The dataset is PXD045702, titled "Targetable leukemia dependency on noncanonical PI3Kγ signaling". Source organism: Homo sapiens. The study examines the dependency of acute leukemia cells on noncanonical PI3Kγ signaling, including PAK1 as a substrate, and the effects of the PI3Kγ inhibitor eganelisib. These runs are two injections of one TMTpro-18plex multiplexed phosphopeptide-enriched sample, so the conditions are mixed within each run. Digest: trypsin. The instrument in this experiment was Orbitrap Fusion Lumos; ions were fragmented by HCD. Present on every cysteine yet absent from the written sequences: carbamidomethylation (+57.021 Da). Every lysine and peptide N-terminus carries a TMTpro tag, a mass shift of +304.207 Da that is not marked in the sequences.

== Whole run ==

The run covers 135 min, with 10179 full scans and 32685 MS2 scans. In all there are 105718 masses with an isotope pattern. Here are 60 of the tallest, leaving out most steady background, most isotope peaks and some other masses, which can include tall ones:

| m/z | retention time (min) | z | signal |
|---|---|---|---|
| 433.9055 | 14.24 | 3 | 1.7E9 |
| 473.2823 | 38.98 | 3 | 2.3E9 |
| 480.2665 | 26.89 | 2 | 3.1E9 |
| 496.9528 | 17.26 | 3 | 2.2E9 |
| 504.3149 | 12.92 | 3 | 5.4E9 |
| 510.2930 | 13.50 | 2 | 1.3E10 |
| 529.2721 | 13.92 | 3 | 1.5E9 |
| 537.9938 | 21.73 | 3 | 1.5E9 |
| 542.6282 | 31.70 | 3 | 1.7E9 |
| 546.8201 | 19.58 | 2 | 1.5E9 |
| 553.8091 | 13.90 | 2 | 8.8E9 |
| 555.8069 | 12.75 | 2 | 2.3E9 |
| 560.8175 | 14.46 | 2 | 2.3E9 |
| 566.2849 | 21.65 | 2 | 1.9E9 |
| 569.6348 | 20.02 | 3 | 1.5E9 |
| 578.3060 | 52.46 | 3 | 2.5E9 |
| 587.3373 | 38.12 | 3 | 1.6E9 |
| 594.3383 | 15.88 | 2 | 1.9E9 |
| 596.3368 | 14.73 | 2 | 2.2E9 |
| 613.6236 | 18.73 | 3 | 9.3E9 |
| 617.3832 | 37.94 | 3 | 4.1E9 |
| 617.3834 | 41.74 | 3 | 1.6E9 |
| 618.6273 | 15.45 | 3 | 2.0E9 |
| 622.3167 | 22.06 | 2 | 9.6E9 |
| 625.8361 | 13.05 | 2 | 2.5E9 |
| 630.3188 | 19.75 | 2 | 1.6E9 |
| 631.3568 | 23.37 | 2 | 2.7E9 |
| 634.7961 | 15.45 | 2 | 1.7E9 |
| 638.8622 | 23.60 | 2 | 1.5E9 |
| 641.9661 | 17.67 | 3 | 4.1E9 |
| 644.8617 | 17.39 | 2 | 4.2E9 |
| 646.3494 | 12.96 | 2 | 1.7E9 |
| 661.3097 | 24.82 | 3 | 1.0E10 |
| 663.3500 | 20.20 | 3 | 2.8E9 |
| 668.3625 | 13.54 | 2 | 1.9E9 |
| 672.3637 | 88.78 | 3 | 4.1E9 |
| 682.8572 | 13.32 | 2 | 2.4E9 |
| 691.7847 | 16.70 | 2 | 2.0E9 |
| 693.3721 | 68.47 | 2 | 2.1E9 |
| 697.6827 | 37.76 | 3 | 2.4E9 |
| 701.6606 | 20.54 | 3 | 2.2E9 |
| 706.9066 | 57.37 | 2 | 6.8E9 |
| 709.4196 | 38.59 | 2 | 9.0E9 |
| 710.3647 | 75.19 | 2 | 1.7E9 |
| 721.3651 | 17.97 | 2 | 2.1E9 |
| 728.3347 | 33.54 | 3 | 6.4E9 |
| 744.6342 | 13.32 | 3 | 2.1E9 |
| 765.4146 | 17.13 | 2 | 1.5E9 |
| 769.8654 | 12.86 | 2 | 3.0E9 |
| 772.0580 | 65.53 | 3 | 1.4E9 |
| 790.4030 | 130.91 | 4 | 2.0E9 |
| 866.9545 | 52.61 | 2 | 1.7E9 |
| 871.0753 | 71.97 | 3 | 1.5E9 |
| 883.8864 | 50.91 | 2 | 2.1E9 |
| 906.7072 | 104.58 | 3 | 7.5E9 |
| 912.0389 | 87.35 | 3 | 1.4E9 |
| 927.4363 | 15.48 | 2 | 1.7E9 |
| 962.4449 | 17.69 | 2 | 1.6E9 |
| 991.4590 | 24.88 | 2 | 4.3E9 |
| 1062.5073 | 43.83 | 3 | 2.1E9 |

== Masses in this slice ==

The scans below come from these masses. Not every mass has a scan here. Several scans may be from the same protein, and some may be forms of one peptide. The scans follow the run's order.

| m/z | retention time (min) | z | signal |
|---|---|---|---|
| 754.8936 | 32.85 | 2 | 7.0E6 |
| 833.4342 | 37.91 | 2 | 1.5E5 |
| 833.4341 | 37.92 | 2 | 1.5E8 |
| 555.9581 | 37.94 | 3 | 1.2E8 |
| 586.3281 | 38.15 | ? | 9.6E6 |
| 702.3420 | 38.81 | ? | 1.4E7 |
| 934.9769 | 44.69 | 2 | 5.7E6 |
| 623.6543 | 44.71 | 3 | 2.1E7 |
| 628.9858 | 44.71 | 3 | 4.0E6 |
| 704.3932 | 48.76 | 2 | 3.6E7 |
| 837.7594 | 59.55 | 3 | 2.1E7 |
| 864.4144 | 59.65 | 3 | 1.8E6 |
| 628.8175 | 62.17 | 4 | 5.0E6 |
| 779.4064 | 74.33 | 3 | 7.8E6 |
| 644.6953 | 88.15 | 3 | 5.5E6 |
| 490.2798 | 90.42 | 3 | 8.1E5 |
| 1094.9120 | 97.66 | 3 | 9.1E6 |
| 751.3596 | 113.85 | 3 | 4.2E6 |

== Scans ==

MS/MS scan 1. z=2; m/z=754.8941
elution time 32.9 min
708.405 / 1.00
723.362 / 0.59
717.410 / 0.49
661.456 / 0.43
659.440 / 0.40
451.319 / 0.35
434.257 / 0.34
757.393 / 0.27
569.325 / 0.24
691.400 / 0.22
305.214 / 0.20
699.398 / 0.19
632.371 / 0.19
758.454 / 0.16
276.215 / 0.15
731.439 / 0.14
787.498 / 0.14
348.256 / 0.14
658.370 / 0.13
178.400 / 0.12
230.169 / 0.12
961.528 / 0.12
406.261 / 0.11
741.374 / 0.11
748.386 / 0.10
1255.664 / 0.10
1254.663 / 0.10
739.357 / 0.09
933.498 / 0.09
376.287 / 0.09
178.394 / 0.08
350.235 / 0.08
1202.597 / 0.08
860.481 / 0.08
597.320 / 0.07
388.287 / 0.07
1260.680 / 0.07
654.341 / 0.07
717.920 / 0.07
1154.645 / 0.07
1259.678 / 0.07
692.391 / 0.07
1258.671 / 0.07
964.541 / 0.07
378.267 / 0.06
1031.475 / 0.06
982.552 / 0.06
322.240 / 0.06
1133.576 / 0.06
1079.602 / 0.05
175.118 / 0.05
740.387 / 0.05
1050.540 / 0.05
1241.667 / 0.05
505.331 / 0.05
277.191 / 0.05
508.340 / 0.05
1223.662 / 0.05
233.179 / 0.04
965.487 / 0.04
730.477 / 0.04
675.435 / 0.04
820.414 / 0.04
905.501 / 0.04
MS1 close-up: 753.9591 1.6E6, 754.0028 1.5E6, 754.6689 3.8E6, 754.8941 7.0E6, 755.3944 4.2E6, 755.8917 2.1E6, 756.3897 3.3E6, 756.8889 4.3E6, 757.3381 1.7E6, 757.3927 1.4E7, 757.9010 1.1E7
ID: unassigned

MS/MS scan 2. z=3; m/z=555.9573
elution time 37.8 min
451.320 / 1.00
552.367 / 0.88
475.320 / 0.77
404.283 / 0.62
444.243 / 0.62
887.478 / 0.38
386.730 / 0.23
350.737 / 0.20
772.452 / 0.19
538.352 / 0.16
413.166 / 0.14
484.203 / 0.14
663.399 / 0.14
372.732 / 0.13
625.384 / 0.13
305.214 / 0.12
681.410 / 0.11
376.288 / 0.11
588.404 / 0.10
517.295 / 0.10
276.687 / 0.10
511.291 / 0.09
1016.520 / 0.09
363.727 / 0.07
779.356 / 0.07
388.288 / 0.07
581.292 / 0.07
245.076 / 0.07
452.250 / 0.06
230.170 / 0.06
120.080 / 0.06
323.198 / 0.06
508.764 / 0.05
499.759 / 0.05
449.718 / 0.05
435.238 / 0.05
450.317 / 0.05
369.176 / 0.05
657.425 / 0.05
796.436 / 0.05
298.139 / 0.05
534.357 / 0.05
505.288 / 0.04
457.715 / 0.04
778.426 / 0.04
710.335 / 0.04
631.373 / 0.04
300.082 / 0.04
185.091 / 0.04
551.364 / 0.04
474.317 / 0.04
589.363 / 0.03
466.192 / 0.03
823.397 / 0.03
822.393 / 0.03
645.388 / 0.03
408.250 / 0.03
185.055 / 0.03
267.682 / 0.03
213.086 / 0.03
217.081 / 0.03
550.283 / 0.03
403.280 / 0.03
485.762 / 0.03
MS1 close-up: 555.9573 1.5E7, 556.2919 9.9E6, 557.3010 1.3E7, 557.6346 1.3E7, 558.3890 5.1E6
ID: VALS[Phospho]DDETK
Conf.: confident, 99%
Protein: DNA polymerase delta subunit 3 (POLD3, Q15054)
Explained peaks:
451.320 / 1.00 y1
552.367 / 0.88 y2
475.320 / 0.77 b2
404.283 / 0.62 b1
444.243 / 0.62 ?
887.478 / 0.38 b6-H3PO4
386.730 / 0.23 ?
350.737 / 0.20 ?
772.452 / 0.19 b5-H3PO4
538.352 / 0.16 ?
413.166 / 0.14 ?
484.203 / 0.14 ?
663.399 / 0.14 y3-H2O
372.732 / 0.13 ?
625.384 / 0.13 ?
305.214 / 0.12 tag ion
681.410 / 0.11 y3
376.288 / 0.11 a1
588.404 / 0.10 b3
517.295 / 0.10 ?
276.687 / 0.10 y2++
511.291 / 0.09 ?
1016.520 / 0.09 b7-H3PO4
363.727 / 0.07 ?
779.356 / 0.07 ?
388.288 / 0.07 ?
581.292 / 0.07 ?
245.076 / 0.07 internal DE
452.250 / 0.06 ?
230.170 / 0.06 ?
120.080 / 0.06 ?
323.198 / 0.06 ?
508.764 / 0.05 ?
499.759 / 0.05 ?
449.718 / 0.05 ?
435.238 / 0.05 ?
450.317 / 0.05 ?
369.176 / 0.05 ?
657.425 / 0.05 b4-H3PO4
796.436 / 0.05 y4
298.139 / 0.05 ?
534.357 / 0.05 y2-H2O
505.288 / 0.04 ?
457.715 / 0.04 ?
778.426 / 0.04 y4-H2O
710.335 / 0.04 ?
631.373 / 0.04 ?
300.082 / 0.04 ?
185.091 / 0.04 ?
551.364 / 0.04 ?
474.317 / 0.04 ?
589.363 / 0.03 ?
466.192 / 0.03 ?
823.397 / 0.03 ?
822.393 / 0.03 ?
645.388 / 0.03 ?
408.250 / 0.03 ?
185.055 / 0.03 ?
267.682 / 0.03 y2-H2O++
213.086 / 0.03 ?
217.081 / 0.03 internal DE-CO
550.283 / 0.03 precursor-NH3+++
403.280 / 0.03 ?
485.762 / 0.03 ?

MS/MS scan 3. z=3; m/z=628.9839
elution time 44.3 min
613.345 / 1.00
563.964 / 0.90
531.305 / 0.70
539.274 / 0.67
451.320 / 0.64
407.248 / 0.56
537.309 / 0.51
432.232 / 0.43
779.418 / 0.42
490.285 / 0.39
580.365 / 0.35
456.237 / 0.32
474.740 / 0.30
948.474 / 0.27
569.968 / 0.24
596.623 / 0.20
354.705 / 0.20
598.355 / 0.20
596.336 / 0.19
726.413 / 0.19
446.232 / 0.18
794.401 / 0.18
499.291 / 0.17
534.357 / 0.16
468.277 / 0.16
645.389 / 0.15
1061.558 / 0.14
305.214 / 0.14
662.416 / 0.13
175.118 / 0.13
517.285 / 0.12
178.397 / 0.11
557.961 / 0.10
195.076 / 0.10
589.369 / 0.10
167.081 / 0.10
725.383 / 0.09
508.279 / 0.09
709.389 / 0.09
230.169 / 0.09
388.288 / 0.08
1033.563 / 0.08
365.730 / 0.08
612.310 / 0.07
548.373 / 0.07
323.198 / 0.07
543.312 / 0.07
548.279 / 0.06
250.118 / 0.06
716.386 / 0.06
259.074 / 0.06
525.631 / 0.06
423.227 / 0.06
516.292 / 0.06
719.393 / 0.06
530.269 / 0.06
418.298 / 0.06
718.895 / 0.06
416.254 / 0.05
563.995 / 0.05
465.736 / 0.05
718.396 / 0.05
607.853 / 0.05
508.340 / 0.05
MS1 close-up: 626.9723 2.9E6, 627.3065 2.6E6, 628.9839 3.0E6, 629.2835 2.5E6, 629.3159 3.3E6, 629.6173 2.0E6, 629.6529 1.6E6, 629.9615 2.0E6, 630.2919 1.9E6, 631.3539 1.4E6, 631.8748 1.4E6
ID: YQES[Phospho]PGIQM[Oxidation]K
Conf.: confident, 99%
Protein: Probable ATP-dependent RNA helicase DDX20 (DDX20, Q9UHI6)
Explained peaks:
613.345 / 1.00 ?
563.964 / 0.90 ?
531.305 / 0.70 ?
539.274 / 0.67 ?
451.320 / 0.64 y1
407.248 / 0.56 ?
537.309 / 0.51 ?
432.232 / 0.43 ?
779.418 / 0.42 ?
490.285 / 0.39 ?
580.365 / 0.35 ?
456.237 / 0.32 ?
474.740 / 0.30 ?
948.474 / 0.27 b6-H3PO4
569.968 / 0.24 ?
596.623 / 0.20 ?
354.705 / 0.20 ?
598.355 / 0.20 y2
596.336 / 0.19 b2
726.413 / 0.19 y3
446.232 / 0.18 ?
794.401 / 0.18 b4-H3PO4
499.291 / 0.17 ?
534.357 / 0.16 y2-CH4SO
468.277 / 0.16 b1
645.389 / 0.15 ?
1061.558 / 0.14 b7-H3PO4
305.214 / 0.14 tag ion
662.416 / 0.13 y3-CH4SO
175.118 / 0.13 ?
517.285 / 0.12 ?
178.397 / 0.11 ?
557.961 / 0.10 ?
195.076 / 0.10 ?
589.369 / 0.10 ?
167.081 / 0.10 ?
725.383 / 0.09 b3
508.279 / 0.09 ?
709.389 / 0.09 y3-NH3
230.169 / 0.09 ?
388.288 / 0.08 ?
1033.563 / 0.08 ?
365.730 / 0.08 ?
612.310 / 0.07 ?
548.373 / 0.07 ?
323.198 / 0.07 ?
543.312 / 0.07 ?
548.279 / 0.06 ?
250.118 / 0.06 ?
716.386 / 0.06 ?
259.074 / 0.06 ?
525.631 / 0.06 ?
423.227 / 0.06 ?
516.292 / 0.06 ?
719.393 / 0.06 ?
530.269 / 0.06 ?
418.298 / 0.06 ?
718.895 / 0.06 ?
416.254 / 0.05 ?
563.995 / 0.05 ?
465.736 / 0.05 ?
718.396 / 0.05 ?
607.853 / 0.05 ?
508.340 / 0.05 ?

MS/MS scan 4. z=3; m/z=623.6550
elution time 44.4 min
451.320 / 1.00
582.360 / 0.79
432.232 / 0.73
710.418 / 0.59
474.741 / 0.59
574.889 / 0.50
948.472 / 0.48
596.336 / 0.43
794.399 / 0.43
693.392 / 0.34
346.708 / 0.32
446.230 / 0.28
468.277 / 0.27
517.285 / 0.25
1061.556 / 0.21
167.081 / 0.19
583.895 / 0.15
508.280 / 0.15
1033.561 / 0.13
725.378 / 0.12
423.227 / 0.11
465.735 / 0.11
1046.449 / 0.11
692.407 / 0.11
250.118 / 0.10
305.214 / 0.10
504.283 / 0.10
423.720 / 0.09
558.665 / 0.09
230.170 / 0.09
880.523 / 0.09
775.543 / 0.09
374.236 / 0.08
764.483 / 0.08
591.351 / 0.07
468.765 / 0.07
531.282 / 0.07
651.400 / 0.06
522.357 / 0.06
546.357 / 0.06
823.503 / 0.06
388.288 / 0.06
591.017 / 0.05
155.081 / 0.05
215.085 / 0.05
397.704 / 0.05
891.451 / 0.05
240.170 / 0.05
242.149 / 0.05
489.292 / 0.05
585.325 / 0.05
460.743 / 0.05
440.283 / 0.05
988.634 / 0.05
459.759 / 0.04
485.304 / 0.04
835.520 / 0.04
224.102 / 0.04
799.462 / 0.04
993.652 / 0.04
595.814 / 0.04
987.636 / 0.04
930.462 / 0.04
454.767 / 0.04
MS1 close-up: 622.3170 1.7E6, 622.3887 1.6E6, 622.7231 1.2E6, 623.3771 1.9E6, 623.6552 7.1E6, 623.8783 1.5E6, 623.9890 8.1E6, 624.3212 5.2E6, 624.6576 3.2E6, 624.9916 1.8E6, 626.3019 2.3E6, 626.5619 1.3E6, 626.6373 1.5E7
Compared with scan 3, this peptide measures about 15.99 Da lighter. The peaks in common include scan 3's b1, b2, b3 and y1. Shifted by that mass: scan 3's y2 to 582.36, y3 to 710.42.
ID: YQES[Phospho]PGIQMK
Conf.: confident, 99%
Protein: Probable ATP-dependent RNA helicase DDX20 (DDX20, Q9UHI6)
Explained peaks:
451.320 / 1.00 y1
582.360 / 0.79 y2
432.232 / 0.73 ?
710.418 / 0.59 y3
474.741 / 0.59 ?
574.889 / 0.50 ?
948.472 / 0.48 b6-H3PO4
596.336 / 0.43 b2
794.399 / 0.43 b4-H3PO4
693.392 / 0.34 y3-NH3
346.708 / 0.32 ?
446.230 / 0.28 ?
468.277 / 0.27 b1
517.285 / 0.25 ?
1061.556 / 0.21 b7-H3PO4
167.081 / 0.19 ?
583.895 / 0.15 ?
508.280 / 0.15 ?
1033.561 / 0.13 ?
725.378 / 0.12 b3
423.227 / 0.11 ?
465.735 / 0.11 ?
1046.449 / 0.11 b6
692.407 / 0.11 y3-H2O
250.118 / 0.10 ?
305.214 / 0.10 tag ion
504.283 / 0.10 ?
423.720 / 0.09 ?
558.665 / 0.09 ?
230.170 / 0.09 ?
880.523 / 0.09 y5
775.543 / 0.09 ?
374.236 / 0.08 ?
764.483 / 0.08 ?
591.351 / 0.07 ?
468.765 / 0.07 ?
531.282 / 0.07 ?
651.400 / 0.06 ?
522.357 / 0.06 ?
546.357 / 0.06 ?
823.503 / 0.06 y4
388.288 / 0.06 ?
591.017 / 0.05 ?
155.081 / 0.05 internal PG
215.085 / 0.05 ?
397.704 / 0.05 ?
891.451 / 0.05 b5-H3PO4
240.170 / 0.05 ?
242.149 / 0.05 internal IQ
489.292 / 0.05 y6++
585.325 / 0.05 ?
460.743 / 0.05 ?
440.283 / 0.05 a1
988.634 / 0.05 ?
459.759 / 0.04 ?
485.304 / 0.04 ?
835.520 / 0.04 ?
224.102 / 0.04 ?
799.462 / 0.04 ?
993.652 / 0.04 ?
595.814 / 0.04 ?
987.636 / 0.04 ?
930.462 / 0.04 ?
454.767 / 0.04 ?

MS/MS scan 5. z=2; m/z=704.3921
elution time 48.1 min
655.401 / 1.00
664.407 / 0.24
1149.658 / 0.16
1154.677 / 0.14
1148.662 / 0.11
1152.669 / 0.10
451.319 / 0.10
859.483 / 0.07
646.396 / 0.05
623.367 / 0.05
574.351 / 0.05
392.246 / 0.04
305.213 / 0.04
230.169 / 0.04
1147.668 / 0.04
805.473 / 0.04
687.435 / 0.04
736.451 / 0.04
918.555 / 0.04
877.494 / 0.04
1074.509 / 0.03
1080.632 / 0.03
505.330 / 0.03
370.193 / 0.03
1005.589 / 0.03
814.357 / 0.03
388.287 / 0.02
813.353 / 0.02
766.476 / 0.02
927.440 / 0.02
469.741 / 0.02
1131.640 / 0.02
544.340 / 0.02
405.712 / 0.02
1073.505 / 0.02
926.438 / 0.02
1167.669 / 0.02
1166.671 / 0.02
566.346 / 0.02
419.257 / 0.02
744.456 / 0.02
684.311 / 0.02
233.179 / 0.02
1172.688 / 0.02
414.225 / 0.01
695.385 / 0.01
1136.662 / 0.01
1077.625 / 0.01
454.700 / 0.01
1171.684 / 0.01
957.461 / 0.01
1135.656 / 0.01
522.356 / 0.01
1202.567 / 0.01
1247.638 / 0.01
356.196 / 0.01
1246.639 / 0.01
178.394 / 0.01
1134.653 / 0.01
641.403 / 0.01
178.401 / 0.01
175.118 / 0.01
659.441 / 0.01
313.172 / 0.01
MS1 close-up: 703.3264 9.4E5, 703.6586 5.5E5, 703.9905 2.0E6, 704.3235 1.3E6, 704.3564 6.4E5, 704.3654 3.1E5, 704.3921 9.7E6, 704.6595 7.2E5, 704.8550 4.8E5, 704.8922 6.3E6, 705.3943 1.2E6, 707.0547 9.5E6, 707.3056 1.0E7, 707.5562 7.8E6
ID: SLS[Phospho]LGDK
Conf.: confident, 99%
Protein: Synergin gamma (SYNRG, Q9UMZ2)
Explained peaks:
655.401 / 1.00 precursor-H3PO4++
664.407 / 0.24 ?
1149.658 / 0.16 ?
1154.677 / 0.14 ?
1148.662 / 0.11 ?
1152.669 / 0.10 ?
451.319 / 0.10 y1
859.483 / 0.07 b6-H3PO4
646.396 / 0.05 ?
623.367 / 0.05 y3
574.351 / 0.05 b3-H3PO4
392.246 / 0.04 b1
305.213 / 0.04 tag ion
230.169 / 0.04 ?
1147.668 / 0.04 ?
805.473 / 0.04 y5-H3PO4
687.435 / 0.04 b4-H3PO4
736.451 / 0.04 y4
918.555 / 0.04 y6-H3PO4
877.494 / 0.04 ?
1074.509 / 0.03 ?
1080.632 / 0.03 ?
505.330 / 0.03 b2
370.193 / 0.03 ?
1005.589 / 0.03 ?
814.357 / 0.03 ?
388.287 / 0.02 ?
813.353 / 0.02 ?
766.476 / 0.02 ?
927.440 / 0.02 ?
469.741 / 0.02 ?
1131.640 / 0.02 ?
544.340 / 0.02 ?
405.712 / 0.02 ?
1073.505 / 0.02 ?
926.438 / 0.02 ?
1167.669 / 0.02 ?
1166.671 / 0.02 ?
566.346 / 0.02 y2
419.257 / 0.02 ?
744.456 / 0.02 b5-H3PO4
684.311 / 0.02 ?
233.179 / 0.02 ?
1172.688 / 0.02 ?
414.225 / 0.01 ?
695.385 / 0.01 precursor-H2O++
1136.662 / 0.01 ?
1077.625 / 0.01 ?
454.700 / 0.01 ?
1171.684 / 0.01 ?
957.461 / 0.01 b6
1135.656 / 0.01 ?
522.356 / 0.01 ?
1202.567 / 0.01 ?
1247.638 / 0.01 ?
356.196 / 0.01 ?
1246.639 / 0.01 ?
178.394 / 0.01 ?
1134.653 / 0.01 ?
641.403 / 0.01 ?
178.401 / 0.01 ?
175.118 / 0.01 ?
659.441 / 0.01 ?
313.172 / 0.01 ?

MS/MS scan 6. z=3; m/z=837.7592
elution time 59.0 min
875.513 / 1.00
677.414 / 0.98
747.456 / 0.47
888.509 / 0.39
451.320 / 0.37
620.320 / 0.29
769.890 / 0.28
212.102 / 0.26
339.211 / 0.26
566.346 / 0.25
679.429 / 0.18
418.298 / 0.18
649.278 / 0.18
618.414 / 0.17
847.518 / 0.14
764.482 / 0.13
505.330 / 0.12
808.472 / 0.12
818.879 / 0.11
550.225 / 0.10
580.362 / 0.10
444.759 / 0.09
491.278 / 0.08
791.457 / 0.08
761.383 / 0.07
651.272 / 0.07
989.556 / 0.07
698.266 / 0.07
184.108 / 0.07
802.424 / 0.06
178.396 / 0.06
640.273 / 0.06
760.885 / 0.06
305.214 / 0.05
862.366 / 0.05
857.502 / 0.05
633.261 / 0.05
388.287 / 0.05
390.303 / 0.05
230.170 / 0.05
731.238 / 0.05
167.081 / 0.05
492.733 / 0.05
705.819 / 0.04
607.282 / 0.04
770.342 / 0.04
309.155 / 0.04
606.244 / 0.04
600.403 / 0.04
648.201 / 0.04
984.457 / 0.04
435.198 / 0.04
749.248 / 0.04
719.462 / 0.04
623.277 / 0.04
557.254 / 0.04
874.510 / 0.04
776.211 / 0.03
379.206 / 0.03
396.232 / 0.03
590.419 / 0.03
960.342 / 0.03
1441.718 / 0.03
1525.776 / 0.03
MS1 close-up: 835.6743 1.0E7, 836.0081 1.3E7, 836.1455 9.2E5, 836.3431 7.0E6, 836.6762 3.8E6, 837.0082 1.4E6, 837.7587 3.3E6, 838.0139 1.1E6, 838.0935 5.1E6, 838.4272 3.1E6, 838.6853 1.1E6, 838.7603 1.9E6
ID: ISLEQPPNGS[Phospho]DTPNPEK
Conf.: probable, 95%
Close rivals: ISLEQPPNGSDT[Phospho]PNPEK, unlikely, 5%
The site of the modification is ambiguous.
Protein: Probable ATP-dependent RNA helicase DDX20 (DDX20, Q9UHI6)
Explained peaks, taking the likeliest candidate:
875.513 / 1.00 b5
677.414 / 0.98 y3
747.456 / 0.47 b4
888.509 / 0.39 y5
451.320 / 0.37 y1
620.320 / 0.29 ?
769.890 / 0.28 y12-H3PO4++
212.102 / 0.26 internal PN
339.211 / 0.26 y3++
566.346 / 0.25 ?
679.429 / 0.18 ?
418.298 / 0.18 b1
649.278 / 0.18 ?
618.414 / 0.17 b3
847.518 / 0.14 a5
764.482 / 0.13 ?
505.330 / 0.12 b2
808.472 / 0.12 ?
818.879 / 0.11 y12++
550.225 / 0.10 ?
580.362 / 0.10 y2
444.759 / 0.09 y5++
491.278 / 0.08 ?
791.457 / 0.08 y4
761.383 / 0.07 ?
651.272 / 0.07 ?
989.556 / 0.07 y6
698.266 / 0.07 ?
184.108 / 0.07 internal PN-CO
802.424 / 0.06 ?
178.396 / 0.06 ?
640.273 / 0.06 ?
760.885 / 0.06 ?
305.214 / 0.05 tag ion
862.366 / 0.05 ?
857.502 / 0.05 b5-H2O
633.261 / 0.05 ?
388.287 / 0.05 ?
390.303 / 0.05 a1
230.170 / 0.05 ?
731.238 / 0.05 ?
167.081 / 0.05 ?
492.733 / 0.05 ?
705.819 / 0.04 ?
607.282 / 0.04 ?
770.342 / 0.04 ?
309.155 / 0.04 internal PPN
606.244 / 0.04 ?
600.403 / 0.04 b3-H2O
648.201 / 0.04 internal PPNGS[Phospho]D
984.457 / 0.04 ?
435.198 / 0.04 ?
749.248 / 0.04 ?
719.462 / 0.04 a4
623.277 / 0.04 ?
557.254 / 0.04 ?
874.510 / 0.04 ?
776.211 / 0.03 ?
379.206 / 0.03 ?
396.232 / 0.03 y4++
590.419 / 0.03 a3
960.342 / 0.03 ?
1441.718 / 0.03 y11-H3PO4
1525.776 / 0.03 b12-H3PO4

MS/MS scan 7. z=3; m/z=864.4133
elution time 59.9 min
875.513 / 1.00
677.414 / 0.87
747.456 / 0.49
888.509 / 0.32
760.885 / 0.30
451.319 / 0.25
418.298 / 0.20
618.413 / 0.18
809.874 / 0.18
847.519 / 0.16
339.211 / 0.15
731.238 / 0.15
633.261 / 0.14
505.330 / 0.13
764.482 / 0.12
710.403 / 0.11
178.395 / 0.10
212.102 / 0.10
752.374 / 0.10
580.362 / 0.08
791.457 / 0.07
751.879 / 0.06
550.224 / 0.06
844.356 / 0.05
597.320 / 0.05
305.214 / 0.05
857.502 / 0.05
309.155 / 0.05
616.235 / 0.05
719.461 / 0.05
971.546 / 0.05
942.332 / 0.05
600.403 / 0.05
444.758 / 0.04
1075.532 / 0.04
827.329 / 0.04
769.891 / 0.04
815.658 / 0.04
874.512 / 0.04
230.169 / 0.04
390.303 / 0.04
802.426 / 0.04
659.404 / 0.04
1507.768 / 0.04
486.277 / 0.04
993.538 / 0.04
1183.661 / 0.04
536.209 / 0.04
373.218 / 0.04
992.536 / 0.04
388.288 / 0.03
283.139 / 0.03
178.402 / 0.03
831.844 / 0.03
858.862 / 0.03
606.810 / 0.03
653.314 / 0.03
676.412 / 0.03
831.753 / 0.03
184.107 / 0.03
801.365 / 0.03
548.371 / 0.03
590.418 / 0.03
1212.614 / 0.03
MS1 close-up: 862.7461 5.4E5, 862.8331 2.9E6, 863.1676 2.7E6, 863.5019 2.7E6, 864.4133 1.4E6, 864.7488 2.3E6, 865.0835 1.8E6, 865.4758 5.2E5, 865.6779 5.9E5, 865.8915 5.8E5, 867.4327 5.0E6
Against scan 6, the neutral mass is about 79.96 Da heavier. Shared peaks include that scan's b5, y1, y2, y3, y3++, y4, y5 and y5++. Moved by the same mass, divided by the ion's charge: scan 6's y12++ to 858.86.
ID: ISLEQPPNGS[Phospho]DT[Phospho]PNPEK
Conf.: confident, 99%
Protein: Probable ATP-dependent RNA helicase DDX20 (DDX20, Q9UHI6)
Explained peaks:
875.513 / 1.00 b5
677.414 / 0.87 y3
747.456 / 0.49 b4
888.509 / 0.32 y5
760.885 / 0.30 ?
451.319 / 0.25 y1
418.298 / 0.20 b1
618.413 / 0.18 b3
809.874 / 0.18 y12-H3PO4++
847.519 / 0.16 a5
339.211 / 0.15 y3++
731.238 / 0.15 ?
633.261 / 0.14 ?
505.330 / 0.13 b2
764.482 / 0.12 ?
710.403 / 0.11 ?
178.395 / 0.10 ?
212.102 / 0.10 internal PN
752.374 / 0.10 ?
580.362 / 0.08 y2
791.457 / 0.07 y4
751.879 / 0.06 ?
550.224 / 0.06 ?
844.356 / 0.05 ?
597.320 / 0.05 ?
305.214 / 0.05 tag ion
857.502 / 0.05 b5-H2O
309.155 / 0.05 internal PPN
616.235 / 0.05 ?
719.461 / 0.05 a4
971.546 / 0.05 y6-H3PO4
942.332 / 0.05 ?
600.403 / 0.05 b3-H2O
444.758 / 0.04 y5++
1075.532 / 0.04 ?
827.329 / 0.04 ?
769.891 / 0.04 ?
815.658 / 0.04 ?
874.512 / 0.04 ?
230.169 / 0.04 ?
390.303 / 0.04 a1
802.426 / 0.04 ?
659.404 / 0.04 y3-H2O
1507.768 / 0.04 ?
486.277 / 0.04 y6-H3PO4++
993.538 / 0.04 ?
1183.661 / 0.04 b8
536.209 / 0.04 ?
373.218 / 0.04 ?
992.536 / 0.04 ?
388.288 / 0.03 ?
283.139 / 0.03 ?
178.402 / 0.03 ?
831.844 / 0.03 ?
858.862 / 0.03 y12++
606.810 / 0.03 ?
653.314 / 0.03 ?
676.412 / 0.03 ?
831.753 / 0.03 precursor-H3PO4+++
184.107 / 0.03 internal PN-CO
801.365 / 0.03 ?
548.371 / 0.03 ?
590.418 / 0.03 a3
1212.614 / 0.03 ?

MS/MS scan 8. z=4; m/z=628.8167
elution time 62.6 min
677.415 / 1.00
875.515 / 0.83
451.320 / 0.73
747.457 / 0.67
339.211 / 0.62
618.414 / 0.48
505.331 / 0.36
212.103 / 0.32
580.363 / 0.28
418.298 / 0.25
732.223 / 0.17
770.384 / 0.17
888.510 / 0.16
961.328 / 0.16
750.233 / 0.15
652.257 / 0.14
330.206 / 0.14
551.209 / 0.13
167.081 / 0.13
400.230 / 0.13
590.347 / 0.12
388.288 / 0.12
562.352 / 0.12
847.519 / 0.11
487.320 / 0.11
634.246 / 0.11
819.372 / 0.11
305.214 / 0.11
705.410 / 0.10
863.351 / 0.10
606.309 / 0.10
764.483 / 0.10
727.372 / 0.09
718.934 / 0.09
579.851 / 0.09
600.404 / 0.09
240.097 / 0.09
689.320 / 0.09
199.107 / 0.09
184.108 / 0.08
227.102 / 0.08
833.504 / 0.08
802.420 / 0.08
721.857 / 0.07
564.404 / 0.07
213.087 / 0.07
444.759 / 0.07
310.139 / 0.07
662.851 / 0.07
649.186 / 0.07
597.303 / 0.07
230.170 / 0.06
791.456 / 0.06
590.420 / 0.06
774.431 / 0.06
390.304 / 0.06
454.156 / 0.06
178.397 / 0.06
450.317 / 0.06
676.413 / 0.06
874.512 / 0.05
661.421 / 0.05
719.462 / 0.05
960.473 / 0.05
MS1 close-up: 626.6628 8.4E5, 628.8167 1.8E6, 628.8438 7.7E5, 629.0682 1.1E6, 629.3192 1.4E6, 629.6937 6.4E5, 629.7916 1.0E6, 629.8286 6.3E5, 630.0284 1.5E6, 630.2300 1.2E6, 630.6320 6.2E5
Relative to scan 6, this peptide measures about 0.98 Da heavier. Recurring here: scan 6's b5, y1, y2, y3, y3++, y4, y5 and y5++. Shifted by that mass, divided by the ion's charge: scan 6's y12++ to 819.37.
ID: ISLEQPPN[Deamidated]GS[Phospho]DTPNPEK
Conf.: probable, 90%
Protein: Probable ATP-dependent RNA helicase DDX20 (DDX20, Q9UHI6)
Explained peaks:
677.415 / 1.00 y3
875.515 / 0.83 b5
451.320 / 0.73 y1
747.457 / 0.67 b4
339.211 / 0.62 y3++
618.414 / 0.48 b3
505.331 / 0.36 b2
212.103 / 0.32 internal PN
580.363 / 0.28 y2
418.298 / 0.25 b1
732.223 / 0.17 ?
770.384 / 0.17 y12-H3PO4++
888.510 / 0.16 y5
961.328 / 0.16 ?
750.233 / 0.15 ?
652.257 / 0.14 ?
330.206 / 0.14 y3-H2O++
551.209 / 0.13 ?
167.081 / 0.13 ?
400.230 / 0.13 ?
590.347 / 0.12 ?
388.288 / 0.12 ?
562.352 / 0.12 y2-H2O
847.519 / 0.11 a5
487.320 / 0.11 b2-H2O
634.246 / 0.11 ?
819.372 / 0.11 y12++
305.214 / 0.11 tag ion
705.410 / 0.10 ?
863.351 / 0.10 ?
606.309 / 0.10 ?
764.483 / 0.10 ?
727.372 / 0.09 ?
718.934 / 0.09 ?
579.851 / 0.09 ?
600.404 / 0.09 b3-H2O
240.097 / 0.09 ?
689.320 / 0.09 ?
199.107 / 0.09 internal TP
184.108 / 0.08 internal PN-CO
227.102 / 0.08 internal PE
833.504 / 0.08 ?
802.420 / 0.08 ?
721.857 / 0.07 y11-H3PO4++
564.404 / 0.07 ?
213.087 / 0.07 internal PN[Deamidated]
444.759 / 0.07 y5++
310.139 / 0.07 internal PPN[Deamidated]
662.851 / 0.07 ?
649.186 / 0.07 internal PPN[Deamidated]GS[Phospho]D
597.303 / 0.07 ?
230.170 / 0.06 ?
791.456 / 0.06 y4
590.420 / 0.06 a3
774.431 / 0.06 y4-NH3
390.304 / 0.06 a1
454.156 / 0.06 ?
178.397 / 0.06 ?
450.317 / 0.06 ?
676.413 / 0.06 ?
874.512 / 0.05 ?
661.421 / 0.05 ?
719.462 / 0.05 a4
960.473 / 0.05 ?

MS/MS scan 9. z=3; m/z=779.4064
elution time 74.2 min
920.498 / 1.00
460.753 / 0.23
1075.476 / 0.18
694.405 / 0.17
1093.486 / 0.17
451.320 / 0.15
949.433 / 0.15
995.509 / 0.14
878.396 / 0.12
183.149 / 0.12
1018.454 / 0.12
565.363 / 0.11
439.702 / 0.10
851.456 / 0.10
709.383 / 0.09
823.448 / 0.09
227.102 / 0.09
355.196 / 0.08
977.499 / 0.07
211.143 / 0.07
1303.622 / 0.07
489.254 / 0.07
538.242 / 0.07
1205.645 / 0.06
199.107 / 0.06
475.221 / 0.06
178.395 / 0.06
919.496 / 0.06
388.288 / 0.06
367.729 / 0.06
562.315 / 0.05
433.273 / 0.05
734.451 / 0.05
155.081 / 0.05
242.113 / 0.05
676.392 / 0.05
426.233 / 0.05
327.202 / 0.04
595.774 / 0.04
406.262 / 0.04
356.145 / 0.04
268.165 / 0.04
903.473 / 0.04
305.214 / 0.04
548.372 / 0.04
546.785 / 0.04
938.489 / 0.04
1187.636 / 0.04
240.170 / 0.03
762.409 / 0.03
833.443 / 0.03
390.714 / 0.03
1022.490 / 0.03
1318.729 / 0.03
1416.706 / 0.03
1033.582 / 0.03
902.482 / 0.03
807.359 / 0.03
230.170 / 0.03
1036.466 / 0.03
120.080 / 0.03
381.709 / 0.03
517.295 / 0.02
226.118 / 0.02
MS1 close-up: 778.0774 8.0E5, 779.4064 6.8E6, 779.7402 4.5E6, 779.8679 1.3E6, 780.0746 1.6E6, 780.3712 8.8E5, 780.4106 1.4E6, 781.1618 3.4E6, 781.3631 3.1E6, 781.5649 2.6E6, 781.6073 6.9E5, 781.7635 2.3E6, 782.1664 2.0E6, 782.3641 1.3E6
ID: TS[Phospho]SFAASGPLIPEENK
Conf.: possible, 55%
Close rivals: TSS[Phospho]FAASGPLIPEENK, possible, 45%
The site of the modification is ambiguous.
Protein: AP-4 complex subunit beta-1 (AP4B1, Q9Y6B7)
Explained peaks, taking the likeliest candidate:
920.498 / 1.00 y5
460.753 / 0.23 y5++
1075.476 / 0.18 b8-H2O
694.405 / 0.17 y3
1093.486 / 0.17 b8
451.320 / 0.15 y1
949.433 / 0.15 b6
995.509 / 0.14 b8-H3PO4
878.396 / 0.12 b5
183.149 / 0.12 internal PL-CO
1018.454 / 0.12 b7-H2O
565.363 / 0.11 y2
439.702 / 0.10 ?
851.456 / 0.10 b6-H3PO4
709.383 / 0.09 b4-H3PO4
823.448 / 0.09 y4
227.102 / 0.09 internal PE
355.196 / 0.08 internal SGPL
977.499 / 0.07 ?
211.143 / 0.07 internal PL
1303.622 / 0.07 b10
489.254 / 0.07 ?
538.242 / 0.07 ?
1205.645 / 0.06 b10-H3PO4
199.107 / 0.06 internal PE-CO
475.221 / 0.06 ?
178.395 / 0.06 ?
919.496 / 0.06 ?
388.288 / 0.06 ?
367.729 / 0.06 ?
562.315 / 0.05 b3-H3PO4
433.273 / 0.05 ?
734.451 / 0.05 ?
155.081 / 0.05 internal GP
242.113 / 0.05 internal SGP
676.392 / 0.05 y3-H2O
426.233 / 0.05 ?
327.202 / 0.04 ?
595.774 / 0.04 ?
406.262 / 0.04 b1
356.145 / 0.04 internal PEE
268.165 / 0.04 internal GPL
903.473 / 0.04 y5-NH3
305.214 / 0.04 tag ion
548.372 / 0.04 ?
546.785 / 0.04 ?
938.489 / 0.04 b7-H3PO4
1187.636 / 0.04 ?
240.170 / 0.03 ?
762.409 / 0.03 ?
833.443 / 0.03 ?
390.714 / 0.03 ?
1022.490 / 0.03 ?
1318.729 / 0.03 b11-H3PO4
1416.706 / 0.03 b11
1033.582 / 0.03 y6
902.482 / 0.03 y5-H2O
807.359 / 0.03 b4
230.170 / 0.03 ?
1036.466 / 0.03 b7
120.080 / 0.03 F immonium
381.709 / 0.03 ?
517.295 / 0.02 y6++
226.118 / 0.02 ?

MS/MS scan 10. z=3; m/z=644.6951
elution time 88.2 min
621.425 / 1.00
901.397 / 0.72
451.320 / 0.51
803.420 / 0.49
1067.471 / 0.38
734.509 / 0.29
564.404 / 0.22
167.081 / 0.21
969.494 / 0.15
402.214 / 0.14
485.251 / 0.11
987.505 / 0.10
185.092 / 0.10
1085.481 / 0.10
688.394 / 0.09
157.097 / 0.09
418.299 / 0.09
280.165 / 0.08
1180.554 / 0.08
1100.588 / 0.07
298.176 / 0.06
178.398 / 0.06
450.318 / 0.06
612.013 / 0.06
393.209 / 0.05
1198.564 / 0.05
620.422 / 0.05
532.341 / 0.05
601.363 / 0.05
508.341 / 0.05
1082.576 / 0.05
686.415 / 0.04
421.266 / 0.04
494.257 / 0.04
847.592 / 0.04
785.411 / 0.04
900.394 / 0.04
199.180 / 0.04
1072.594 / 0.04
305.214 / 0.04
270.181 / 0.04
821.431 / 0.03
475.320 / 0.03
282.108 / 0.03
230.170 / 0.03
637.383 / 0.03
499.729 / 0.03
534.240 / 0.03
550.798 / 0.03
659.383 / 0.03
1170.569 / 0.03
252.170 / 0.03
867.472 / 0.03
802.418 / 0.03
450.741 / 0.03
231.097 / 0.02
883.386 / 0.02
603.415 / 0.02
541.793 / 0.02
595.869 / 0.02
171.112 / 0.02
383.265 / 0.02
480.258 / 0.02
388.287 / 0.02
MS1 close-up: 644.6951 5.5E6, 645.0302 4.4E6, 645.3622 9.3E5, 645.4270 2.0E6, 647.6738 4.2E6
ID: LNS[Phospho]SDPSLIGLK
Conf.: likely, 75%
Close rivals: LNSS[Phospho]DPSLIGLK, unlikely, 20%
The site of the modification is ambiguous.
Protein: Probable ATP-dependent RNA helicase DDX20 (DDX20, Q9UHI6)
Explained peaks, taking the likeliest candidate:
621.425 / 1.00 y3
901.397 / 0.72 b5
451.320 / 0.51 y1
803.420 / 0.49 b5-H3PO4
1067.471 / 0.38 b7-H2O
734.509 / 0.29 y4
564.404 / 0.22 y2
167.081 / 0.21 internal PS-H2O
969.494 / 0.15 ?
402.214 / 0.14 ?
485.251 / 0.11 ?
987.505 / 0.10 b7-H3PO4
185.092 / 0.10 internal PS
1085.481 / 0.10 b7
688.394 / 0.09 b4-H3PO4
157.097 / 0.09 internal PS-CO
418.299 / 0.09 b1
280.165 / 0.08 internal PSL-H2O
1180.554 / 0.08 b8-H2O
1100.588 / 0.07 b8-H3PO4
298.176 / 0.06 internal PSL
178.398 / 0.06 ?
450.318 / 0.06 ?
612.013 / 0.06 ?
393.209 / 0.05 ?
1198.564 / 0.05 b8
620.422 / 0.05 ?
532.341 / 0.05 b2
601.363 / 0.05 b3-H3PO4
508.341 / 0.05 ?
1082.576 / 0.05 ?
686.415 / 0.04 ?
421.266 / 0.04 ?
494.257 / 0.04 ?
847.592 / 0.04 y5
785.411 / 0.04 ?
900.394 / 0.04 ?
199.180 / 0.04 ?
1072.594 / 0.04 ?
305.214 / 0.04 tag ion
270.181 / 0.04 ?
821.431 / 0.03 ?
475.320 / 0.03 ?
282.108 / 0.03 ?
230.170 / 0.03 ?
637.383 / 0.03 ?
499.729 / 0.03 ?
534.240 / 0.03 ?
550.798 / 0.03 ?
659.383 / 0.03 ?
1170.569 / 0.03 a8
252.170 / 0.03 ?
867.472 / 0.03 ?
802.418 / 0.03 ?
450.741 / 0.03 ?
231.097 / 0.02 ?
883.386 / 0.02 b5-H2O
603.415 / 0.02 y3-H2O
541.793 / 0.02 ?
595.869 / 0.02 ?
171.112 / 0.02 internal IG
383.265 / 0.02 ?
480.258 / 0.02 ?
388.287 / 0.02 ?

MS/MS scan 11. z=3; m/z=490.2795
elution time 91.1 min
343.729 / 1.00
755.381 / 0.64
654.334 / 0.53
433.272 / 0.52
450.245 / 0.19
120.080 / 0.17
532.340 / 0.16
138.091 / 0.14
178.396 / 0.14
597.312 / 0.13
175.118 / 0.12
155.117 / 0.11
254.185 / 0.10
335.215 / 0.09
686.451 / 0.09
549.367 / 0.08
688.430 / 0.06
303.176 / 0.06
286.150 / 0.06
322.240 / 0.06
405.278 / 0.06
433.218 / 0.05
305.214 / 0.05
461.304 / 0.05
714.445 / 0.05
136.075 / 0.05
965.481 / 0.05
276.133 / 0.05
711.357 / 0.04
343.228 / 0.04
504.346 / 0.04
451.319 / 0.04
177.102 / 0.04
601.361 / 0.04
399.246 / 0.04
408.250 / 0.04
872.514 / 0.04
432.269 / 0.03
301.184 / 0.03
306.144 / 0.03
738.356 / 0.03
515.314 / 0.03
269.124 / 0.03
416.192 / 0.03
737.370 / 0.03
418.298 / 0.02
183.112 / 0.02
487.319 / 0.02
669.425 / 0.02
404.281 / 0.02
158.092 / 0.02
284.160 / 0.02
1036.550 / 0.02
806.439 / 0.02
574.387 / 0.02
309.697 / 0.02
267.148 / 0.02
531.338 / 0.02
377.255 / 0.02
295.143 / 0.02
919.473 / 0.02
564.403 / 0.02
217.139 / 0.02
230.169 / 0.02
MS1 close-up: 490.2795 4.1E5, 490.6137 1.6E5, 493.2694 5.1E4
ID: QVS[Dehydrated]ITGFFQR
Conf.: probable, 90%
Protein: DNA polymerase delta subunit 3 (POLD3, Q15054)
Explained peaks:
343.729 / 1.00 ?
755.381 / 0.64 y6
654.334 / 0.53 y5
433.272 / 0.52 b1
450.245 / 0.19 y3
120.080 / 0.17 F immonium
532.340 / 0.16 b2
138.091 / 0.14 ?
178.396 / 0.14 ?
597.312 / 0.13 y4
175.118 / 0.12 y1
155.117 / 0.11 internal S[Dehydrated]I-CO
254.185 / 0.10 ?
335.215 / 0.09 ?
686.451 / 0.09 a4
549.367 / 0.08 ?
688.430 / 0.06 ?
303.176 / 0.06 y2
286.150 / 0.06 y2-NH3
322.240 / 0.06 ?
405.278 / 0.06 a1
433.218 / 0.05 y3-NH3
305.214 / 0.05 tag ion
461.304 / 0.05 ?
714.445 / 0.05 b4
136.075 / 0.05 ?
965.481 / 0.05 ?
276.133 / 0.05 internal FQ
711.357 / 0.04 ?
343.228 / 0.04 ?
504.346 / 0.04 a2
451.319 / 0.04 ?
177.102 / 0.04 ?
601.361 / 0.04 b3
399.246 / 0.04 ?
408.250 / 0.04 ?
872.514 / 0.04 b6
432.269 / 0.03 ?
301.184 / 0.03 ?
306.144 / 0.03 internal TGF
738.356 / 0.03 y6-NH3
515.314 / 0.03 b2-NH3
269.124 / 0.03 ?
416.192 / 0.03 ?
737.370 / 0.03 y6-H2O
418.298 / 0.02 ?
183.112 / 0.02 internal S[Dehydrated]I
487.319 / 0.02 ?
669.425 / 0.02 ?
404.281 / 0.02 ?
158.092 / 0.02 y1-NH3
284.160 / 0.02 internal S[Dehydrated]IT
1036.550 / 0.02 y9
806.439 / 0.02 ?
574.387 / 0.02 ?
309.697 / 0.02 ?
267.148 / 0.02 internal FF-CO
531.338 / 0.02 ?
377.255 / 0.02 ?
295.143 / 0.02 internal FF
919.473 / 0.02 y8-H2O
564.403 / 0.02 ?
217.139 / 0.02 ?
230.169 / 0.02 ?

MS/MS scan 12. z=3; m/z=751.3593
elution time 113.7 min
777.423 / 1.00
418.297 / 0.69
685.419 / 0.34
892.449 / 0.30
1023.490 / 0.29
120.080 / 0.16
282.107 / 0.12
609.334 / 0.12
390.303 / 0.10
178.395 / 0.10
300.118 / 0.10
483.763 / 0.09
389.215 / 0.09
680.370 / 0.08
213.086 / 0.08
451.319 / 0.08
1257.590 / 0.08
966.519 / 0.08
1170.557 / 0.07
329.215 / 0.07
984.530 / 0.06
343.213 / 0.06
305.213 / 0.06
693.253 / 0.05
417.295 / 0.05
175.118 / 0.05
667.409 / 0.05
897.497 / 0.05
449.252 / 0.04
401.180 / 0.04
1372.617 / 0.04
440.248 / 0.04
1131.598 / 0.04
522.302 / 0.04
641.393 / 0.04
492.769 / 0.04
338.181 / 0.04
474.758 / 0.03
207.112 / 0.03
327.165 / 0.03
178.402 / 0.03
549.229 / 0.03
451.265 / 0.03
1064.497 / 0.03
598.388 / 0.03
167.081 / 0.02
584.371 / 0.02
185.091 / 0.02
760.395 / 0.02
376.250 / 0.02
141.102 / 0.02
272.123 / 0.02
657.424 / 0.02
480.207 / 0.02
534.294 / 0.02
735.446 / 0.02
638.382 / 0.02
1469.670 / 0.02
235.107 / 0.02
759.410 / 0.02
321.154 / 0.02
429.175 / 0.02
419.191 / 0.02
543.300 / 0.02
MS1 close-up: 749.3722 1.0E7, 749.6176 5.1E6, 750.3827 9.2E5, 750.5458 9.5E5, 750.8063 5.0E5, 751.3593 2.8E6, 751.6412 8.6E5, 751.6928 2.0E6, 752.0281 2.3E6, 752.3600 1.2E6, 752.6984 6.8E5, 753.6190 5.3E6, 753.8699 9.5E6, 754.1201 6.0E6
ID: IPS[Phospho]TPDSFMDPASALYR
Conf.: possible, 55%
Close rivals: IPST[Phospho]PDSFMDPASALYR, possible, 45%
The site of the modification is ambiguous.
Protein: Proteasome subunit beta type-4 (PSMB4, P28070)
Explained peaks, taking the likeliest candidate:
777.423 / 1.00 y7
418.297 / 0.69 b1
685.419 / 0.34 b4-H3PO4
892.449 / 0.30 y8
1023.490 / 0.29 y9
120.080 / 0.16 F immonium
282.107 / 0.12 internal PDS-H2O
609.334 / 0.12 y5
390.303 / 0.10 a1
178.395 / 0.10 ?
300.118 / 0.10 internal PDS
483.763 / 0.09 ?
389.215 / 0.09 y7++
680.370 / 0.08 y6
213.086 / 0.08 internal PD
451.319 / 0.08 ?
1257.590 / 0.08 y11
966.519 / 0.08 ?
1170.557 / 0.07 y10
329.215 / 0.07 ?
984.530 / 0.06 b7-H3PO4
343.213 / 0.06 ?
305.213 / 0.06 tag ion
693.253 / 0.05 internal PDSFMD
417.295 / 0.05 ?
175.118 / 0.05 y1
667.409 / 0.05 ?
897.497 / 0.05 b6-H3PO4
449.252 / 0.04 ?
401.180 / 0.04 ?
1372.617 / 0.04 y12
440.248 / 0.04 internal PASAL
1131.598 / 0.04 b8-H3PO4
522.302 / 0.04 y4
641.393 / 0.04 ?
492.769 / 0.04 ?
338.181 / 0.04 y2
474.758 / 0.03 ?
207.112 / 0.03 internal SF-CO
327.165 / 0.03 internal PASA
178.402 / 0.03 ?
549.229 / 0.03 ?
451.265 / 0.03 y3
1064.497 / 0.03 b7-H2O
598.388 / 0.03 ?
167.081 / 0.02 ?
584.371 / 0.02 b3-H3PO4
185.091 / 0.02 internal PD-CO
760.395 / 0.02 y7-NH3
376.250 / 0.02 ?
141.102 / 0.02 ?
272.123 / 0.02 ?
657.424 / 0.02 ?
480.207 / 0.02 ?
534.294 / 0.02 ?
735.446 / 0.02 ?
638.382 / 0.02 ?
1469.670 / 0.02 y13
235.107 / 0.02 internal SF
759.410 / 0.02 y7-H2O
321.154 / 0.02 y2-NH3
429.175 / 0.02 ?
419.191 / 0.02 ?
543.300 / 0.02 ?

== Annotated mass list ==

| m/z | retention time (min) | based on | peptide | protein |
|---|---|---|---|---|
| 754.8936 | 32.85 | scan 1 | unassigned | - |
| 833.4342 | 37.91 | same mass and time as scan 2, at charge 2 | VALS[Phospho]DDETK | POLD3 |
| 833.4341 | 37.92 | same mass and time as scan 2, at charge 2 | VALS[Phospho]DDETK | POLD3 |
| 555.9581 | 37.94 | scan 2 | VALS[Phospho]DDETK | POLD3 |
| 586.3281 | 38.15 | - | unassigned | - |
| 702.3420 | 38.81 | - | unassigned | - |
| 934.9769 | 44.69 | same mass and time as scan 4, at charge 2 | YQES[Phospho]PGIQMK | DDX20 |
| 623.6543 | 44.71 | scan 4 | YQES[Phospho]PGIQMK | DDX20 |
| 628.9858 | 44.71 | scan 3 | YQES[Phospho]PGIQM[Oxidation]K | DDX20 |
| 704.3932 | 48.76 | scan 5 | SLS[Phospho]LGDK | SYNRG |
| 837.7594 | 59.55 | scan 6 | ISLEQPPNGS[Phospho]DTPNPEK (site uncertain) | DDX20 |
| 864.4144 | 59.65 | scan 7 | ISLEQPPNGS[Phospho]DT[Phospho]PNPEK | DDX20 |
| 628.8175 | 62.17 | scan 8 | ISLEQPPN[Deamidated]GS[Phospho]DTPNPEK | DDX20 |
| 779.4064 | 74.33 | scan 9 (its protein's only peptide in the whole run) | TS[Phospho]SFAASGPLIPEENK (site uncertain) | AP4B1 (rests on one peptide) |
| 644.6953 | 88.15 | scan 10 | LNS[Phospho]SDPSLIGLK (site uncertain) | DDX20 |
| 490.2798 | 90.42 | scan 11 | QVS[Dehydrated]ITGFFQR | POLD3 |
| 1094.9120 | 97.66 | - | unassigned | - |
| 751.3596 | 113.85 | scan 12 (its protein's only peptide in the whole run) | IPS[Phospho]TPDSFMDPASALYR (site uncertain) | PSMB4 (rests on one peptide) |

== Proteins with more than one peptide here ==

- Scans 2 and 11: 2 peptides of DNA polymerase delta subunit 3 (POLD3, Q15054). These scans cover residues 304-312 and 456-465 of its 466 residues.
- Scans 3, 4, 6, 7, 8 and 10: 3 peptides of Probable ATP-dependent RNA helicase DDX20 (DDX20, Q9UHI6). These scans cover residues 266-277 and 694-720 of its 824 residues.